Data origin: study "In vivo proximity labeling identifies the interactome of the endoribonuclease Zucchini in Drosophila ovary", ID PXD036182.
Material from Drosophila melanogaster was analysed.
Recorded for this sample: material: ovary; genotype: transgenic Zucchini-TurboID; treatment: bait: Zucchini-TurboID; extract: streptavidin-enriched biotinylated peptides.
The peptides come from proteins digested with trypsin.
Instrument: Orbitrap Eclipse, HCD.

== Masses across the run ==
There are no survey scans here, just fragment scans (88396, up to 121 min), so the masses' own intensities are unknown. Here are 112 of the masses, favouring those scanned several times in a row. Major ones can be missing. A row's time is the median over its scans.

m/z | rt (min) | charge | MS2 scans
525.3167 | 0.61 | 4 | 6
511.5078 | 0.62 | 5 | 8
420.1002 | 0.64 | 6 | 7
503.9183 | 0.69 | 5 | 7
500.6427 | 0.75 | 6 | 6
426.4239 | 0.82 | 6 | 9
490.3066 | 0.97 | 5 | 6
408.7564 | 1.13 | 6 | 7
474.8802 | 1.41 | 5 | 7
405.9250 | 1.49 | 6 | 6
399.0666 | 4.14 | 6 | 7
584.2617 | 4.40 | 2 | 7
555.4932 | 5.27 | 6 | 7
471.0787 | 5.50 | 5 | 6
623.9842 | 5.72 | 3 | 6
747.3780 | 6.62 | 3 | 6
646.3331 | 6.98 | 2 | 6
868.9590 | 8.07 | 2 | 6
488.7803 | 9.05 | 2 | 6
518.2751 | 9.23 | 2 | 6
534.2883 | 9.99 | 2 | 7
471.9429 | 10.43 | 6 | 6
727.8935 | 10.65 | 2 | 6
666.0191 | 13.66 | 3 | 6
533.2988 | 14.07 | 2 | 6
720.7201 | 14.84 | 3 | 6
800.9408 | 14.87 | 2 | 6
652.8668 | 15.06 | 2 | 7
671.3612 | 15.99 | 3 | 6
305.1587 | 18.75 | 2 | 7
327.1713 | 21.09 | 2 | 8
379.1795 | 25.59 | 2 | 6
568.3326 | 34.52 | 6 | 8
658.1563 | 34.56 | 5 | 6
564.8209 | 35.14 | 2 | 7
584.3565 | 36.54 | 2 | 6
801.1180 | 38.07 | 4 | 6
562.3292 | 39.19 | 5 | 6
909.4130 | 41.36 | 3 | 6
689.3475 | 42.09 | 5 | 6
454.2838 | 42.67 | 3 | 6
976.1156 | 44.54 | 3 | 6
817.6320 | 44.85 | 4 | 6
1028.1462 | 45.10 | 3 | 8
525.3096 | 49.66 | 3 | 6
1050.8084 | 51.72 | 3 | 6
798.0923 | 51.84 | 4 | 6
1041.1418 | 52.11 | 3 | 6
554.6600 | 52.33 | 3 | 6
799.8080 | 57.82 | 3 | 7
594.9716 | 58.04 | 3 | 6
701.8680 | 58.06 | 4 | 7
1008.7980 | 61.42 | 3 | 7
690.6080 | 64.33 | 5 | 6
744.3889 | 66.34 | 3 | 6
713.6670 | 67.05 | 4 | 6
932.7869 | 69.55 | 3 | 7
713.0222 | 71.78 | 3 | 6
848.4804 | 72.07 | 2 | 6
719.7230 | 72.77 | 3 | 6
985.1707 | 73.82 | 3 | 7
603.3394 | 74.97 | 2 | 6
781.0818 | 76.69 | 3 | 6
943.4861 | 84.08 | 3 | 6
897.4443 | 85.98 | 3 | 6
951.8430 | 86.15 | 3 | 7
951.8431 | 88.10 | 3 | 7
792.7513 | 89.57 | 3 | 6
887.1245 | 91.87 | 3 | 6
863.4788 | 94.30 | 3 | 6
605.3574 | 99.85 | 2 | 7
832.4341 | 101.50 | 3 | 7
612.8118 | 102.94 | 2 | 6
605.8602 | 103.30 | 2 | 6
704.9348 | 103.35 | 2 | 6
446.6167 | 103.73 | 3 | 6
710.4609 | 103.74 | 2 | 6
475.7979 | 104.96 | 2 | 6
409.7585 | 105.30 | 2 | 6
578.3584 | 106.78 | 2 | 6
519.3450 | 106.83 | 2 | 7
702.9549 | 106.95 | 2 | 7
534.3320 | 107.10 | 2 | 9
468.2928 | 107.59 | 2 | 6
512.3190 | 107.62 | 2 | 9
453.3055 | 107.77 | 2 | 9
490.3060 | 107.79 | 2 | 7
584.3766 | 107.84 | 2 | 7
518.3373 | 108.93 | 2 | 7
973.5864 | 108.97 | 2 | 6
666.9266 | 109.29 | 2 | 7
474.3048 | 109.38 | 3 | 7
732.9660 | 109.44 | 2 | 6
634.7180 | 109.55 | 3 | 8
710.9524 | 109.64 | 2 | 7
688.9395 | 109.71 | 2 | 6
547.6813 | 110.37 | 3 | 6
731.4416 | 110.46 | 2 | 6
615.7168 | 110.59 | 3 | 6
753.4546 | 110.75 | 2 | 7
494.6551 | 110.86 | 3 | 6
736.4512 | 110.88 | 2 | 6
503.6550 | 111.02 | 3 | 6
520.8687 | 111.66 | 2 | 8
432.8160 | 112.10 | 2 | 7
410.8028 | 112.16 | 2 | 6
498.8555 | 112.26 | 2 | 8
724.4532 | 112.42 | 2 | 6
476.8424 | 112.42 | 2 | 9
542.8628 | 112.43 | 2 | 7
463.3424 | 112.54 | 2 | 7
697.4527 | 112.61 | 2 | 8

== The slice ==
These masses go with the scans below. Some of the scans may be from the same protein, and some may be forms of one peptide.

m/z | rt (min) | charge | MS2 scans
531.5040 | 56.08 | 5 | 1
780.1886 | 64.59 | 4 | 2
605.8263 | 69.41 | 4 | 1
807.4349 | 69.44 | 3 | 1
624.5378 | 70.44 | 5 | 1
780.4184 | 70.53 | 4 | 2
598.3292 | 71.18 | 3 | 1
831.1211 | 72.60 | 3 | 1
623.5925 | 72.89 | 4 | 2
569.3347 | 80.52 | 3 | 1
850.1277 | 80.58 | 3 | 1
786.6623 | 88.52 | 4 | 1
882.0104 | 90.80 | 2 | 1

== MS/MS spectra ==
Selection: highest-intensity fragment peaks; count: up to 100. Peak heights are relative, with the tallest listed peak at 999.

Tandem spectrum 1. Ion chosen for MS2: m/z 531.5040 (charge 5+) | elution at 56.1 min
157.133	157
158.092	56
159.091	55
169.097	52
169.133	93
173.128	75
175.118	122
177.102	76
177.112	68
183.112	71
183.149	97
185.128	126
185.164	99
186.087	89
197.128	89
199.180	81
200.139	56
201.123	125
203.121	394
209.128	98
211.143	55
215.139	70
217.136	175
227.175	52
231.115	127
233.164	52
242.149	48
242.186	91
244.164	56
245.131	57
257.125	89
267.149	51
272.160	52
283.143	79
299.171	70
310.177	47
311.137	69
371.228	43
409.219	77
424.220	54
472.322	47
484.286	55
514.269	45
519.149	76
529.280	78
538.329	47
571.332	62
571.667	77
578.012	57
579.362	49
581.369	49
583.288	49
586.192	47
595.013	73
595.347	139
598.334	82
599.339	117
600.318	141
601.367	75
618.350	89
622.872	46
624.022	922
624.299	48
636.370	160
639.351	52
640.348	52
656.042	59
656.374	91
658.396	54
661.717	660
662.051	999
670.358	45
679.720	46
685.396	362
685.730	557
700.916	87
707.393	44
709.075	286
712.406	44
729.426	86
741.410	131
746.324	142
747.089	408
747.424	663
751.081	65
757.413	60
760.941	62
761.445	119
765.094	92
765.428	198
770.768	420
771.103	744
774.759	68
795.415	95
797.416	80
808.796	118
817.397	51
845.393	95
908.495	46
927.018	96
Identified fragments: 175.118 y1, 409.219 y3, 795.415 y7, 908.495 y8, 571.332 y14^3, 595.013 y15^3, 624.022 y16^3, 661.717 y17^3, 685.396 y18^3, 709.075 y19^3, 747.089 y20^3, 770.768 y21^3, 231.115 b2, 529.280 b5, 600.318 b6, 158.092 y1-NH3, 927.018 y16-NH3^2, 583.288 b6-NH3, 203.121 a2, 257.125 internal ANA, 272.160 internal AIS, 299.171 internal LAN, 571.667 y14^3+i, 595.347 y15^3+i, 662.051 y17^3+i, 685.730 y18^3+i, 747.424 y20^3+i, 771.103 y21^3+i
Candidate peptides:
1. VMLANAAISALRLHQRLPAFAFSR, 99%
From: Krueppel homolog 2 (Kr-h2, Q9V447)

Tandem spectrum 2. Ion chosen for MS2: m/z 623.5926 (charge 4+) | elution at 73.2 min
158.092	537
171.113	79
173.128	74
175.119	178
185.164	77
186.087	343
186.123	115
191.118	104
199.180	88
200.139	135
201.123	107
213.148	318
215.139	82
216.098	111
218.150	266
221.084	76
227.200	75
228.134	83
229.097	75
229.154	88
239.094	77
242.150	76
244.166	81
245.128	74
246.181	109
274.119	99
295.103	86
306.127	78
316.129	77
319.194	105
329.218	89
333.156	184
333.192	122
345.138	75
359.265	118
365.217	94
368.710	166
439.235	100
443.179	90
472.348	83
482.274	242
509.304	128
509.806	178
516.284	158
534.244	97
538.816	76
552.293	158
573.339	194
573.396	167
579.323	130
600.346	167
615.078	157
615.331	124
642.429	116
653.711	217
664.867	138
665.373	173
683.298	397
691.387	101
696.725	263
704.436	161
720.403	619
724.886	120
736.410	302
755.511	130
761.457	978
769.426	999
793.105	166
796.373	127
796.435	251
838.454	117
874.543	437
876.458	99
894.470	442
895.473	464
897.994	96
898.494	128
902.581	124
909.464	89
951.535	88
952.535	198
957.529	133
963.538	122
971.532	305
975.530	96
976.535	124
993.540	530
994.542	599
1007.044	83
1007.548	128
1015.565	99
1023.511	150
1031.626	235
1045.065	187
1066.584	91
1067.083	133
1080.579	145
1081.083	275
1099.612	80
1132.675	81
Identified fragments: 218.150 y2, 365.217 y3, 1015.565 y10, 600.346 y12^2, 664.867 y13^2, 653.711 y18^3, 696.725 y19^3, 720.403 y20^3, 769.426 y21^3, 793.105 y22^3, 186.087 b2, 333.156 b3, 200.139 y2-H2O, 201.123 y2-NH3, 516.284 y5-NH3, 316.129 b3-NH3, 158.092 a2, 665.373 y13^2+i
Candidate peptides:
1. NAFAELRITFEALAARSPPAFAK, 90%
From: Krueppel homolog 2 (Kr-h2, Q9V447)
Probable second peptide in the scan: KSLPFYTGVLGMTLLVK (3+), giving 246.181 y2, 329.218 b3, 359.265 y3, 472.348 y4, 573.339 b5, 573.396 y5, 704.436 y6, 761.457 y7, 874.543 y8, 894.470 b8, 993.540 b9

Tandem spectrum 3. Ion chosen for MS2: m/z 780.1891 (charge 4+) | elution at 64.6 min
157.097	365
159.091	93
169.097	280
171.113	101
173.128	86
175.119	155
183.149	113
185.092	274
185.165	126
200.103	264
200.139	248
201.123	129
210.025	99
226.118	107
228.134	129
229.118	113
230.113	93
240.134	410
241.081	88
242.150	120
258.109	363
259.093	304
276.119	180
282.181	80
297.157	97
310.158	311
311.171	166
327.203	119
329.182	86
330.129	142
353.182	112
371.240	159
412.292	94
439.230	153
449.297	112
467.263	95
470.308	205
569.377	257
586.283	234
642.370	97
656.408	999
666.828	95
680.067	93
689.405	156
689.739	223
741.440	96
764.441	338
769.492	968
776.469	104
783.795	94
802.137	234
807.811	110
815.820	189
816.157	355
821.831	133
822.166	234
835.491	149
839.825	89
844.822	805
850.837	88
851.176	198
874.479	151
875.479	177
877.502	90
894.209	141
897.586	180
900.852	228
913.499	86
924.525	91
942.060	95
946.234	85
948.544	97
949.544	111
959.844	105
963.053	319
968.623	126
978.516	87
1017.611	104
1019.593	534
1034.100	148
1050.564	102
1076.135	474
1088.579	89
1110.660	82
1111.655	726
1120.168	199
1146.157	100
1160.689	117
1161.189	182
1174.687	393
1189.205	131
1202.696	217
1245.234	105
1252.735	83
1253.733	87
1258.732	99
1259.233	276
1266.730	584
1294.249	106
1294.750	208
Identified fragments: 276.119 y2, 586.283 y6, 185.092 b2, 353.182 b4, 689.405 b20^3, 1146.157 b22^2, 764.441 b22^3, 1202.696 b23^2, 802.137 b23^3, 1266.730 b24^2, 844.822 b24^3, 900.852 b26^3, 924.525 b27^3, 258.109 y2-H2O, 259.093 y2-NH3, 330.129 y3-NH3, 1088.579 y21-NH3^2, 157.097 a2, 228.134 internal GGI, 240.134 internal PAA, 282.181 internal LAP, 297.157 internal APQ, 311.171 internal PAAA, 439.230 internal PAAAQ, 467.263 internal PQLQ, 689.739 b20^3+i
Candidate peptides:
1. SPPAFAKIIRGGIGFVNRLAPQLQPAAAQE, 90%
From: Krueppel homolog 2 (Kr-h2, Q9V447)

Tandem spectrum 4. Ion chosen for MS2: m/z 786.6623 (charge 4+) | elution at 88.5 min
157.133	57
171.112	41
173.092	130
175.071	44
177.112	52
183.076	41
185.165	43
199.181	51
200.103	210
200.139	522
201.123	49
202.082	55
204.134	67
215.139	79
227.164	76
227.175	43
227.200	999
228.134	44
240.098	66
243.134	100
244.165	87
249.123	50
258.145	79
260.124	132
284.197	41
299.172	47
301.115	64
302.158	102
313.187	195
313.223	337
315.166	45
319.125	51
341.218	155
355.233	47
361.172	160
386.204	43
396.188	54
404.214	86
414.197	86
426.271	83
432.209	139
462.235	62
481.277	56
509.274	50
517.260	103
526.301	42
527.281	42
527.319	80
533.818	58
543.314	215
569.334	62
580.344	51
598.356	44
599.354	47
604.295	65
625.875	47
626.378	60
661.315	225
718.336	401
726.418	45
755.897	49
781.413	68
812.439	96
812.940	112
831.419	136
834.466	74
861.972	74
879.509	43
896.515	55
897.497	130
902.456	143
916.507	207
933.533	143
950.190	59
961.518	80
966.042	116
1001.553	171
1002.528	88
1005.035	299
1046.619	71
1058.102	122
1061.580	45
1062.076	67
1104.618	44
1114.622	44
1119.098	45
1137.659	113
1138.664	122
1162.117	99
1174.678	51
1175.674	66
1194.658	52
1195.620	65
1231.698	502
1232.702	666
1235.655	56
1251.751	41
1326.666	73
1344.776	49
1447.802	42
Identified fragments: 204.134 y2, 543.314 y5, 1195.620 y10, 1326.666 y11, 755.897 y13^2, 812.439 y14^2, 861.972 y15^2, 897.497 y16^2, 961.518 y17^2, 1005.035 y18^2, 1061.580 y19^2, 1162.117 y21^2, 1235.655 y22^2, 175.071 b2, 319.125 b4, 432.209 b5, 315.166 y3-H2O, 301.115 b4-H2O, 414.197 b5-H2O, 527.281 b6-H2O, 404.214 a5, 812.940 y14^2+i, 1062.076 y19^2+i
Candidate peptides:
1. SSSGLIEFSNISQAVLAIMKC[Carbamidomethyl]NHLPIEGK, 99%
From: Smooth, isoform T (sm, A0A0B4K7I2)

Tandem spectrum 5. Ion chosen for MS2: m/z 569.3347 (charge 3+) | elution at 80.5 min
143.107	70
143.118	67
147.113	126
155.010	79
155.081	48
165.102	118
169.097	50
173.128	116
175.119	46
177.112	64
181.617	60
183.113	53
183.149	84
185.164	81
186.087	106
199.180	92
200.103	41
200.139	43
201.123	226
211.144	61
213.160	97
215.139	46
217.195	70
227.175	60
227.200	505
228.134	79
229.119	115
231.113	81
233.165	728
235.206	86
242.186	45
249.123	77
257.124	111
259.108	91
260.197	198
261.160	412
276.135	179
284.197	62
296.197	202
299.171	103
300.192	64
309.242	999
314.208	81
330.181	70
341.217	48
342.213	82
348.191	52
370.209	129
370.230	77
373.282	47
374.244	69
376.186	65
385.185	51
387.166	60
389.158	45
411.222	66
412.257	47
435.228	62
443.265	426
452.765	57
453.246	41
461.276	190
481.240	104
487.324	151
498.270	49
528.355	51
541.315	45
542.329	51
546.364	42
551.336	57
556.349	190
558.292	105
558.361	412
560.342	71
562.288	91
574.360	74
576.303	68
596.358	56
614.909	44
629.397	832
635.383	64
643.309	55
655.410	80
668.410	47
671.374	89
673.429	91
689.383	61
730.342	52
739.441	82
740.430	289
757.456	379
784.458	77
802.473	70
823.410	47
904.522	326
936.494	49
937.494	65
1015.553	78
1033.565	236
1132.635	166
Identified fragments: 147.113 y1, 260.197 y2, 373.282 y3, 487.324 y4, 558.361 y5, 629.397 y6, 757.456 y7, 904.522 y8, 452.765 y8^2, 1033.565 y9, 1132.635 y10, 261.160 b2, 374.244 b3, 461.276 b4, 574.360 b5, 673.429 b6, 802.473 b7, 242.186 y2-H2O, 740.430 y7-NH3, 1015.553 y9-H2O, 443.265 b4-H2O, 556.349 b5-H2O, 784.458 b7-H2O, 233.165 a2, 546.364 a5, 173.128 internal IS-CO, 183.113 internal IS-H2O, 185.164 internal IV-CO, 186.087 internal AN, 199.180 internal II-CO, 200.103 internal QA, 200.139 internal NI-CO, 201.123 internal IS, 213.160 internal IV, 227.175 internal II, 228.134 internal NI, 229.119 internal VE, 257.124 internal AAN, 276.135 internal FQ, 296.197 internal IIS-H2O, 299.171 internal ANI, 300.192 internal SIV, 314.208 internal IIS, 341.217 internal NIL, 370.209 internal AANI, 376.186 internal VEF, 385.185 internal QAAN, 412.257 internal ANIL
Candidate peptides:
1. FIISIVEFQAANILK, 99%
From: Krueppel homolog 2 (Kr-h2, Q9V447)

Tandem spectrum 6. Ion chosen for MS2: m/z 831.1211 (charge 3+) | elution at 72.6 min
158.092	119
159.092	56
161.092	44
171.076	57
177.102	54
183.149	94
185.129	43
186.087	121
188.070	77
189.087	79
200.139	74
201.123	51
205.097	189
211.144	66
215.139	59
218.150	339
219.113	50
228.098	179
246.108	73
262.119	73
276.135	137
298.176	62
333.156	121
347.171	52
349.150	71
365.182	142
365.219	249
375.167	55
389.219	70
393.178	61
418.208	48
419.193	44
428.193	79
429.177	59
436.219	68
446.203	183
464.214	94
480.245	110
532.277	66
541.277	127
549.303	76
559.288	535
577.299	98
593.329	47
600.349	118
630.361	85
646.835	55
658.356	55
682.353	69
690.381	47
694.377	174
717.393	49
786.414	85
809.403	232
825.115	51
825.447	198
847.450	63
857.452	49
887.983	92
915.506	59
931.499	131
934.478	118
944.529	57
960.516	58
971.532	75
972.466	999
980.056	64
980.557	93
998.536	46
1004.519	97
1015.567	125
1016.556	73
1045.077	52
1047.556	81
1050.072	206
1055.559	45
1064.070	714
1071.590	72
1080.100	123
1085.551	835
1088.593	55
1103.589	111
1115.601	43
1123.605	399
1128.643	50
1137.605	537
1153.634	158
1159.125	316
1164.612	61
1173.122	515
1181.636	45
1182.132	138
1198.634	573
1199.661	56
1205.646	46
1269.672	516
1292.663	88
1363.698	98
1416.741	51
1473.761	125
Same neutral mass as scan 2, in a different charge state. Shared peaks include scan 2's b2, b3, y2, y3, y10 and y12^2.
Identified fragments: 218.150 y2, 365.219 y3, 630.361 y6, 717.393 y7, 944.529 y9, 1015.567 y10, 1128.643 y11, 600.349 y12^2, 980.056 y18^2, 1080.100 y20^2, 1153.634 y21^2, 186.087 b2, 333.156 b3, 915.506 b8, 1016.556 b9, 1292.663 b11, 646.835 b11^2, 1363.698 b12, 682.353 b12^2, 887.983 b16^2, 931.499 b17^2, 1064.070 b20^2, 1137.605 b21^2, 1173.122 b22^2, 200.139 y2-H2O, 201.123 y2-NH3, 1071.590 y20-NH3^2, 998.536 b9-H2O, 1055.559 b20-NH3^2, 1164.612 b22-NH3^2, 158.092 a2, 825.115 precursor-H2O^3, 825.447 precursor-NH3^3, 419.193 internal AFAE, 980.557 y18^2+i
Candidate peptides:
1. NAFAELRITFEALAARSPPAFAK, 99%
From: Krueppel homolog 2 (Kr-h2, Q9V447)

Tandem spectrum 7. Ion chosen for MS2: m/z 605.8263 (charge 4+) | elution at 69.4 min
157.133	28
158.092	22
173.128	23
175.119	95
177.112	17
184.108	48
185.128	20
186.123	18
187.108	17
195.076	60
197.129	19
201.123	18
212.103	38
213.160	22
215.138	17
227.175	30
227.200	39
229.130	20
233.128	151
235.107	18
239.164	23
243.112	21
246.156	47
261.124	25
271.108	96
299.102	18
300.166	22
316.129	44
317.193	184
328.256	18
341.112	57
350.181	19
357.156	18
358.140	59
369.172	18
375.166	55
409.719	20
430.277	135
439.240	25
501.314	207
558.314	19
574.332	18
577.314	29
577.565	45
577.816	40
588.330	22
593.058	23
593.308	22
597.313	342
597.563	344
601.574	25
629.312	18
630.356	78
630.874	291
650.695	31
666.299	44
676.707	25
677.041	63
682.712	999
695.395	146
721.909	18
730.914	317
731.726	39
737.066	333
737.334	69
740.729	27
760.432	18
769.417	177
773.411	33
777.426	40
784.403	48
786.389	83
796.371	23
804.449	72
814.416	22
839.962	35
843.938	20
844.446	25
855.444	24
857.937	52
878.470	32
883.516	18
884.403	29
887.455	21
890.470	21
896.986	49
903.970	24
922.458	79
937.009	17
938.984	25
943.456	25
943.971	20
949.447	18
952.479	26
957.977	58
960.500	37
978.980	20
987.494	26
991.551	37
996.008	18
Identified fragments: 175.119 y1, 246.156 y2, 317.193 y3, 430.277 y4, 501.314 y5, 630.356 y6, 777.426 y7, 878.470 y8, 991.551 y9, 574.332 y10^2, 630.874 y11^2, 695.395 y12^2, 730.914 y13^2, 804.449 y14^2, 839.962 y15^2, 896.986 y16^2, 682.712 y18^3, 737.066 y19^3, 769.417 y20^3, 577.314 y20^4, 212.103 b2, 375.166 b3, 960.500 b16^2, 996.008 b17^2, 158.092 y1-NH3, 229.130 y2-NH3, 300.166 y3-NH3, 721.909 y13-H2O^2, 195.076 b2-NH3, 357.156 b3-H2O, 358.140 b3-NH3, 796.371 b7-NH3, 887.455 b15-NH3^2, 987.494 b17-NH3^2, 184.108 a2, 601.574 precursor-NH3^4, 157.133 internal AL-CO, 185.128 internal AL, 197.129 internal IT-H2O, 215.138 internal IT, 233.128 internal PY-CO, 261.124 internal PY, 439.240 internal PRNA, 577.565 y20^4+i, 577.816 y20^4+2i
Candidate peptides:
1. NPYPRNAFAELRITFEALAAR, 99%
From: Krueppel homolog 2 (Kr-h2, Q9V447)

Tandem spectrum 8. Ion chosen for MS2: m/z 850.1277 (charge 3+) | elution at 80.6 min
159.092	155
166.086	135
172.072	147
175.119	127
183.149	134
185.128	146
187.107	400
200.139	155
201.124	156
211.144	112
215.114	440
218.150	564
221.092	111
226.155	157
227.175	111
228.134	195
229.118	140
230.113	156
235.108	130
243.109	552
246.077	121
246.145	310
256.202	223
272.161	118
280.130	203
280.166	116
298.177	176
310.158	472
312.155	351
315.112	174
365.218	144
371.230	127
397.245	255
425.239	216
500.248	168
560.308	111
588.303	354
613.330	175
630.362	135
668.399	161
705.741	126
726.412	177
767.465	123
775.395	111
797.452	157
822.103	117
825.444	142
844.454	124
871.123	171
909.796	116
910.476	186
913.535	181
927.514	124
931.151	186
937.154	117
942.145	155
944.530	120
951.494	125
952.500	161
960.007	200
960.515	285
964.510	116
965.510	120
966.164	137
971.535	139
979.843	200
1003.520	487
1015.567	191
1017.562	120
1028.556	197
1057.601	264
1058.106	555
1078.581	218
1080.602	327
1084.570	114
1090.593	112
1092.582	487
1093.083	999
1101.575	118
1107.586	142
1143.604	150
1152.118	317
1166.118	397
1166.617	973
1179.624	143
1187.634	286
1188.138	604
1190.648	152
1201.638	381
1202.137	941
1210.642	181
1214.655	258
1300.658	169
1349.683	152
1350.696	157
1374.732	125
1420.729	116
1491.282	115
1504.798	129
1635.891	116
Identified fragments: 218.150 y2, 365.218 y3, 630.362 y6, 944.530 y9, 1015.567 y10, 172.072 b1, 243.109 b2, 1349.683 b11, 1420.729 b12, 960.007 b17^2, 1092.582 b20^2, 1166.118 b21^2, 1201.638 b22^2, 200.139 y2-H2O, 201.124 y2-NH3, 613.330 y6-NH3, 951.494 b17-NH3^2, 215.114 a2, 844.454 precursor-NH3^3, 960.515 b17^2+i, 1093.083 b20^2+i, 1166.617 b21^2+i, 1202.137 b22^2+i, 1350.696 b11+i
Candidate peptides:
1. [Carbamidomethyl]-NAFAELRITFEALAARSPPAFAK, 35%
From: Krueppel homolog 2 (Kr-h2, Q9V447), if the peptide is right

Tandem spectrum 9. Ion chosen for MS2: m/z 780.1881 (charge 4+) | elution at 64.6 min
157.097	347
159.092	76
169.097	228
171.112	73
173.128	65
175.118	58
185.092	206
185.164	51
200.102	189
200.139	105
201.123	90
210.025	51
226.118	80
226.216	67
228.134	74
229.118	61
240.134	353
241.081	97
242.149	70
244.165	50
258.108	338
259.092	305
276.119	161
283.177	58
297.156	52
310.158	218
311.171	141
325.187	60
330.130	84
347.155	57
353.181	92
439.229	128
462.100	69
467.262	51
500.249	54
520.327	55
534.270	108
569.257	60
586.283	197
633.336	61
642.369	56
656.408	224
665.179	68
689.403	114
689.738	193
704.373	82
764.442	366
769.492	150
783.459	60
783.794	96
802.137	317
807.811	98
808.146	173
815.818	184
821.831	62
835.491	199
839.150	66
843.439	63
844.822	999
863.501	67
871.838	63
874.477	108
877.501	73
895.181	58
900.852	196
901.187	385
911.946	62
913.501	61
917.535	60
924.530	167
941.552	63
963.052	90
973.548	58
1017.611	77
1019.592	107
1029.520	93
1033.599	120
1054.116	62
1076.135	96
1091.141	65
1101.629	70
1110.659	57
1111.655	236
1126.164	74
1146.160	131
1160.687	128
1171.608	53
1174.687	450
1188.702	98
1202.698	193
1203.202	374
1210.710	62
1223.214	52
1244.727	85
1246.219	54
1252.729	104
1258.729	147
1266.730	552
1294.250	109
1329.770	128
The same precursor as scan 3 and at about the same time. Recurring here: scan 3's b23^2, b23^3, b24^2, b24^3, b26^3, b27^3, y2 and y6.
Identified fragments: 276.119 y2, 347.155 y3, 586.283 y6, 185.092 b2, 353.181 b4, 500.249 b5, 1033.599 b20^2, 689.403 b20^3, 1146.160 b22^2, 764.442 b22^3, 1202.698 b23^2, 802.137 b23^3, 1266.730 b24^2, 844.822 b24^3, 900.852 b26^3, 924.530 b27^3, 258.108 y2-H2O, 259.092 y2-NH3, 330.130 y3-NH3, 569.257 y6-NH3, 157.097 a2, 325.187 a4, 228.134 internal GGI, 240.134 internal PAA, 297.156 internal APQ, 311.171 internal PAAA, 439.229 internal PAAAQ, 467.262 internal PQLQ, 689.738 b20^3+i, 901.187 b26^3+i, 1203.202 b23^2+i
Candidate peptides:
1. SPPAFAKIIRGGIGFVNRLAPQLQPAAAQE, 90%
From: Krueppel homolog 2 (Kr-h2, Q9V447)

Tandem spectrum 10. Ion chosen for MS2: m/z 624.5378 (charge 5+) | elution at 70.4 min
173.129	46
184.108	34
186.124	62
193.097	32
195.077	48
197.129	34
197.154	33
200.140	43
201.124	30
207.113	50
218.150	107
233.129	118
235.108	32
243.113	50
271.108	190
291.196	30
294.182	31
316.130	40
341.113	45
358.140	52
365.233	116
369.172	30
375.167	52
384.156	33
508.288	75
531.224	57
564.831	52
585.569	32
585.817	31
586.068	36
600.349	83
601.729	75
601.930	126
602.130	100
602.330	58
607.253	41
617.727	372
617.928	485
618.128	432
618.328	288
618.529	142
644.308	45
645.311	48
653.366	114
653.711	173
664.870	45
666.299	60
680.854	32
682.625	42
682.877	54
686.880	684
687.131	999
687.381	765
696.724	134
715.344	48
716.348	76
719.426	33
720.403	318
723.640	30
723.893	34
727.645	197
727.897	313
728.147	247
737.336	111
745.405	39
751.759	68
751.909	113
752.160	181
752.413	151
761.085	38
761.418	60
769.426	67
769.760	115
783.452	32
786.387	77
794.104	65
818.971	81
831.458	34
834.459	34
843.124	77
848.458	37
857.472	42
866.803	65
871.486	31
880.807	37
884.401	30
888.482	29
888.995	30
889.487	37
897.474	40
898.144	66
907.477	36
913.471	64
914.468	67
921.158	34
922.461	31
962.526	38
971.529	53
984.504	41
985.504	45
Relative to scan 2, the neutral mass is about 627.31 Da heavier. The peaks in common include that scan's y2, y12^2, y13^2, y18^3, y19^3, y20^3 and y21^3.
Identified fragments: 218.150 y2, 508.288 y10^2, 564.831 y11^2, 600.349 y12^2, 664.870 y13^2, 653.711 y18^3, 696.724 y19^3, 720.403 y20^3, 769.426 y21^3, 601.729 y27^5, 375.167 b3, 200.140 y2-H2O, 201.124 y2-NH3, 195.077 b2-NH3, 358.140 b3-NH3, 184.108 a2, 601.930 y27^5+i, 602.130 y27^5+2i, 602.330 y27^5+3i, 769.760 y21^3+i
Candidate peptides:
1. NPYPRNAFAELRITFEALAARSPPAFAK, 90%
From: Krueppel homolog 2 (Kr-h2, Q9V447)

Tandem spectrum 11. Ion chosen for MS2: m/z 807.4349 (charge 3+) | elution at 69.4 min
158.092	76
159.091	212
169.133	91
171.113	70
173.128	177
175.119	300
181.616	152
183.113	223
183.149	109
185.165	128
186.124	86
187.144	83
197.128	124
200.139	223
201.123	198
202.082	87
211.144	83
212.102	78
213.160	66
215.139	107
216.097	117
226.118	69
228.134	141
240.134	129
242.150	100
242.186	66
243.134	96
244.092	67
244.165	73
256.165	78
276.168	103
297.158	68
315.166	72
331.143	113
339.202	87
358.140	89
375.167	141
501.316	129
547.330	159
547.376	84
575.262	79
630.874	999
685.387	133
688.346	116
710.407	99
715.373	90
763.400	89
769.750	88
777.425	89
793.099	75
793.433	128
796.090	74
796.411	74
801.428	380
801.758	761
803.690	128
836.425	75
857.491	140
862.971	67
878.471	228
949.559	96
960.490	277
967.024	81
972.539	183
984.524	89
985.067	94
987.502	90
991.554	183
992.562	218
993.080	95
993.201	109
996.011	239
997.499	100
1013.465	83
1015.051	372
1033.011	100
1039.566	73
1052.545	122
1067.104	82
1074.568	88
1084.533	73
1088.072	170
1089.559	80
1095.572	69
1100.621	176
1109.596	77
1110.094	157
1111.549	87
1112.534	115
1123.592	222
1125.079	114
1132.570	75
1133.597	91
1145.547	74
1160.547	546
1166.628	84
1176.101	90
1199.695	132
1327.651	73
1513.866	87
The same neutral mass as scan 7, in a different charge state and at about the same time. Recurring here: that scan's b16^2, b17^2, y1, y5, y7, y8, y9 and y11^2.
Identified fragments: 175.119 y1, 501.316 y5, 777.425 y7, 878.471 y8, 991.554 y9, 630.874 y11^2, 212.102 b2, 375.167 b3, 1160.547 b10, 715.373 b12^2, 960.490 b16^2, 996.011 b17^2, 1052.545 b18^2, 1088.072 b19^2, 1123.592 b20^2, 158.092 y1-NH3, 1015.051 y18-NH3^2, 358.140 b3-NH3, 763.400 b13-NH3^2, 987.502 b17-NH3^2, 801.428 precursor-H2O^3, 801.758 precursor-NH3^3, 187.144 internal IT-CO, 197.128 internal IT-H2O, 215.139 internal IT, 243.134 internal EL, 256.165 internal ALA, 992.562 y9+i
Candidate peptides:
1. NPYPRNAFAELRITFEALAAR, 99%
From: Krueppel homolog 2 (Kr-h2, Q9V447)

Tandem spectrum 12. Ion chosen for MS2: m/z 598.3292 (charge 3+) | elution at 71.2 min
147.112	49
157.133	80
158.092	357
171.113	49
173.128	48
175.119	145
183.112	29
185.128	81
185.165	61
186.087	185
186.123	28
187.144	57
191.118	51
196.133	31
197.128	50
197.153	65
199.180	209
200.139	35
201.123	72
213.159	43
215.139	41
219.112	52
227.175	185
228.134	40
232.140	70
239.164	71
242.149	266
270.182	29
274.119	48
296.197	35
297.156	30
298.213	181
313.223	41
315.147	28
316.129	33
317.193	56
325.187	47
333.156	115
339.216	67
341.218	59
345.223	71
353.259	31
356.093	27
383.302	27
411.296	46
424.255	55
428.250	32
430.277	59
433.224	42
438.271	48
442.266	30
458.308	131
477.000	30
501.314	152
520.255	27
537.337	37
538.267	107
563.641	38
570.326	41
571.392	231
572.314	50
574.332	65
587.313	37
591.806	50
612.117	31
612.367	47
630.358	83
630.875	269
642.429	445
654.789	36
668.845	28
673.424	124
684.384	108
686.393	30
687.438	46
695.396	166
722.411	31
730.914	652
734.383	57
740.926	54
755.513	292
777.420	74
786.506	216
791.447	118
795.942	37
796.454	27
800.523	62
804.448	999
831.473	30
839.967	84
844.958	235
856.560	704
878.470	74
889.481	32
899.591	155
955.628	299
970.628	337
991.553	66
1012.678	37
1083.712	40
Relative to scan 7, this peptide measures about 627.31 Da lighter. Shared peaks include scan 7's y8, y9, y10^2, y11^2, y12^2, y13^2, y14^2 and y15^2.
Identified fragments: 175.119 y1, 317.193 y3, 430.277 y4, 501.314 y5, 630.358 y6, 777.420 y7, 878.470 y8, 991.553 y9, 574.332 y10^2, 630.875 y11^2, 695.396 y12^2, 730.914 y13^2, 804.448 y14^2, 839.967 y15^2, 186.087 b2, 333.156 b3, 686.393 y12-H2O^2, 795.942 y14-NH3^2, 315.147 b3-H2O, 316.129 b3-NH3, 158.092 a2
Candidate peptides:
1. NAFAELRITFEALAAR, 99%
From: Krueppel homolog 2 (Kr-h2, Q9V447)
Probable second peptide in the scan: AGIVTLAILIGR (2+), giving 232.140 y2, 242.149 b3, 341.218 b4, 345.223 y3, 442.266 b5, 458.308 y4, 571.392 y5, 642.429 y6, 755.513 y7, 856.560 y8, 955.628 y9

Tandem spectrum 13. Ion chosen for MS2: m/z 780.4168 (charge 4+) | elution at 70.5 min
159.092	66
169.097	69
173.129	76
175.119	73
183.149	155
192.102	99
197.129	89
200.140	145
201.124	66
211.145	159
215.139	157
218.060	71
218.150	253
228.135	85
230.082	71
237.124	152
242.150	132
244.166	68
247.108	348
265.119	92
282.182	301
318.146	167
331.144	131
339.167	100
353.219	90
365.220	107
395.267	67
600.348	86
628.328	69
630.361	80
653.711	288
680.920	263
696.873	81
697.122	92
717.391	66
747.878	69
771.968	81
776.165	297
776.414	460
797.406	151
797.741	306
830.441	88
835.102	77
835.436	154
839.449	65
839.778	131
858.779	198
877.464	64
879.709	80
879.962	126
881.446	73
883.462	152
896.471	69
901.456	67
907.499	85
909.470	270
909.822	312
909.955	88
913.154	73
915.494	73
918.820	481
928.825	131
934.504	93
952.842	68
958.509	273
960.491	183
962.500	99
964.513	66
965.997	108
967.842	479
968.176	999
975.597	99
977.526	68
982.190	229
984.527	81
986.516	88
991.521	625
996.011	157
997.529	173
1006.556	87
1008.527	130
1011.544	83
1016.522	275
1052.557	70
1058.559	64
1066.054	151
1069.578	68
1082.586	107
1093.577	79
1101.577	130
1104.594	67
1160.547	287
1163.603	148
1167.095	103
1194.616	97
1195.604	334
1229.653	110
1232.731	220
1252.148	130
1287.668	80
Same neutral mass as scan 10, in a different charge state and at about the same time. Shared peaks include scan 10's y2, y12^2 and y18^3.
Identified fragments: 218.150 y2, 365.220 y3, 630.361 y6, 717.391 y7, 600.348 y12^2, 653.711 y18^3, 1160.547 b10, 960.491 b16^2, 996.011 b17^2, 1052.557 b18^2, 830.441 b22^3, 918.820 b25^3, 967.842 b26^3, 991.521 b27^3, 200.140 y2-H2O, 201.124 y2-NH3, 776.165 precursor-NH3^4, 776.414 precursor-NH3^4+i, 968.176 b26^3+i
Candidate peptides:
1. NPYPRNAFAELRITFEALAARSPPAFAK, 90%
From: Krueppel homolog 2 (Kr-h2, Q9V447)

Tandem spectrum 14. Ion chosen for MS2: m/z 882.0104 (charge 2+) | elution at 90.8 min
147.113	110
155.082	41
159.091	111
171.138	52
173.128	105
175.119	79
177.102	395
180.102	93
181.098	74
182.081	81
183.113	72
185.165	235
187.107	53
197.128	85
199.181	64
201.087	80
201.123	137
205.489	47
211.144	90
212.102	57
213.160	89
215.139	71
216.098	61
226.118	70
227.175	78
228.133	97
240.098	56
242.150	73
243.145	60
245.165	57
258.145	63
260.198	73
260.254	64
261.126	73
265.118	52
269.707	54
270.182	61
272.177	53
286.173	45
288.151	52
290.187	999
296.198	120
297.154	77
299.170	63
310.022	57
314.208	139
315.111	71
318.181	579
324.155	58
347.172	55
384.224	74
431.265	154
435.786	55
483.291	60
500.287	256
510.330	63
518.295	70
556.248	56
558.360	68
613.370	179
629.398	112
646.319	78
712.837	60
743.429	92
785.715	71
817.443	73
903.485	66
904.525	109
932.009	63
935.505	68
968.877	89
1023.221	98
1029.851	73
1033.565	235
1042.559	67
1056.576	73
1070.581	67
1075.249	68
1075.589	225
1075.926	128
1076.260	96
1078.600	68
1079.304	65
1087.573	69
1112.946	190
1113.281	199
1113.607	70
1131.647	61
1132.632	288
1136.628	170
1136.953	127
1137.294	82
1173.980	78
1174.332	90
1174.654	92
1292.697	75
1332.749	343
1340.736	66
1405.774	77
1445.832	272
Relative to scan 5, the neutral mass is about 57.02 Da heavier. Shared peaks include that scan's y1, y2, y5, y6, y8, y9 and y10. Shifted by that mass: that scan's b2 to 318.181, b3 to 431.265, b4 to 518.295.
Identified fragments: 147.113 y1, 260.198 y2, 558.360 y5, 629.398 y6, 904.525 y8, 1033.565 y9, 1132.632 y10, 1332.749 y12, 1445.832 y13, 318.181 b2, 431.265 b3, 518.295 b4, 500.287 b4-H2O, 613.370 b5-H2O, 177.102 a1, 290.187 a2, 296.198 internal IIS-H2O, 299.170 internal ANI, 314.208 internal IIS, 347.172 internal FQA
Candidate peptides:
1. [Carbamidomethyl]-FIISIVEFQAANILK, 70%
From: Krueppel homolog 2 (Kr-h2, Q9V447), if the peptide is right

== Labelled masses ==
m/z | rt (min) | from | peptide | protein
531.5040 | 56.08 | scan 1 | VMLANAAISALRLHQRLPAFAFSR | Kr-h2
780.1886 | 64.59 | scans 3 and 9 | SPPAFAKIIRGGIGFVNRLAPQLQPAAAQE | Kr-h2
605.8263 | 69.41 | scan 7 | NPYPRNAFAELRITFEALAAR | Kr-h2
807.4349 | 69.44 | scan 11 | NPYPRNAFAELRITFEALAAR | Kr-h2
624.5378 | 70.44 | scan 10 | NPYPRNAFAELRITFEALAARSPPAFAK | Kr-h2
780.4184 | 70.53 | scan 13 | NPYPRNAFAELRITFEALAARSPPAFAK | Kr-h2
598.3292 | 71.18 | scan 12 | NAFAELRITFEALAAR | Kr-h2
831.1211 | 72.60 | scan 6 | NAFAELRITFEALAARSPPAFAK | Kr-h2
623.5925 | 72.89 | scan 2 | NAFAELRITFEALAARSPPAFAK | Kr-h2
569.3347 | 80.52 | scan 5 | FIISIVEFQAANILK | Kr-h2
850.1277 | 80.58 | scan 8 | [Carbamidomethyl]-NAFAELRITFEALAARSPPAFAK (only a guess) | Kr-h2, if the peptide is right
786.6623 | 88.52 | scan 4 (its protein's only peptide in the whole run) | SSSGLIEFSNISQAVLAIMKC[Carbamidomethyl]NHLPIEGK | Smooth, isoform T (A0A0B4K7I2) (rests on one peptide)
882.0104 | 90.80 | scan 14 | [Carbamidomethyl]-FIISIVEFQAANILK (uncertain) | Kr-h2, if the peptide is right

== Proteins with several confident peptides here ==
- Scans 1, 2, 3, 5, 6, 7, 9, 10, 11, 12 and 13: 7 peptides of Krueppel homolog 2 (Kr-h2, Q9V447). These scans cover residues 83-106, 169-183 and 226-276 of its 276 residues. Scans 8 and 14 may belong here too.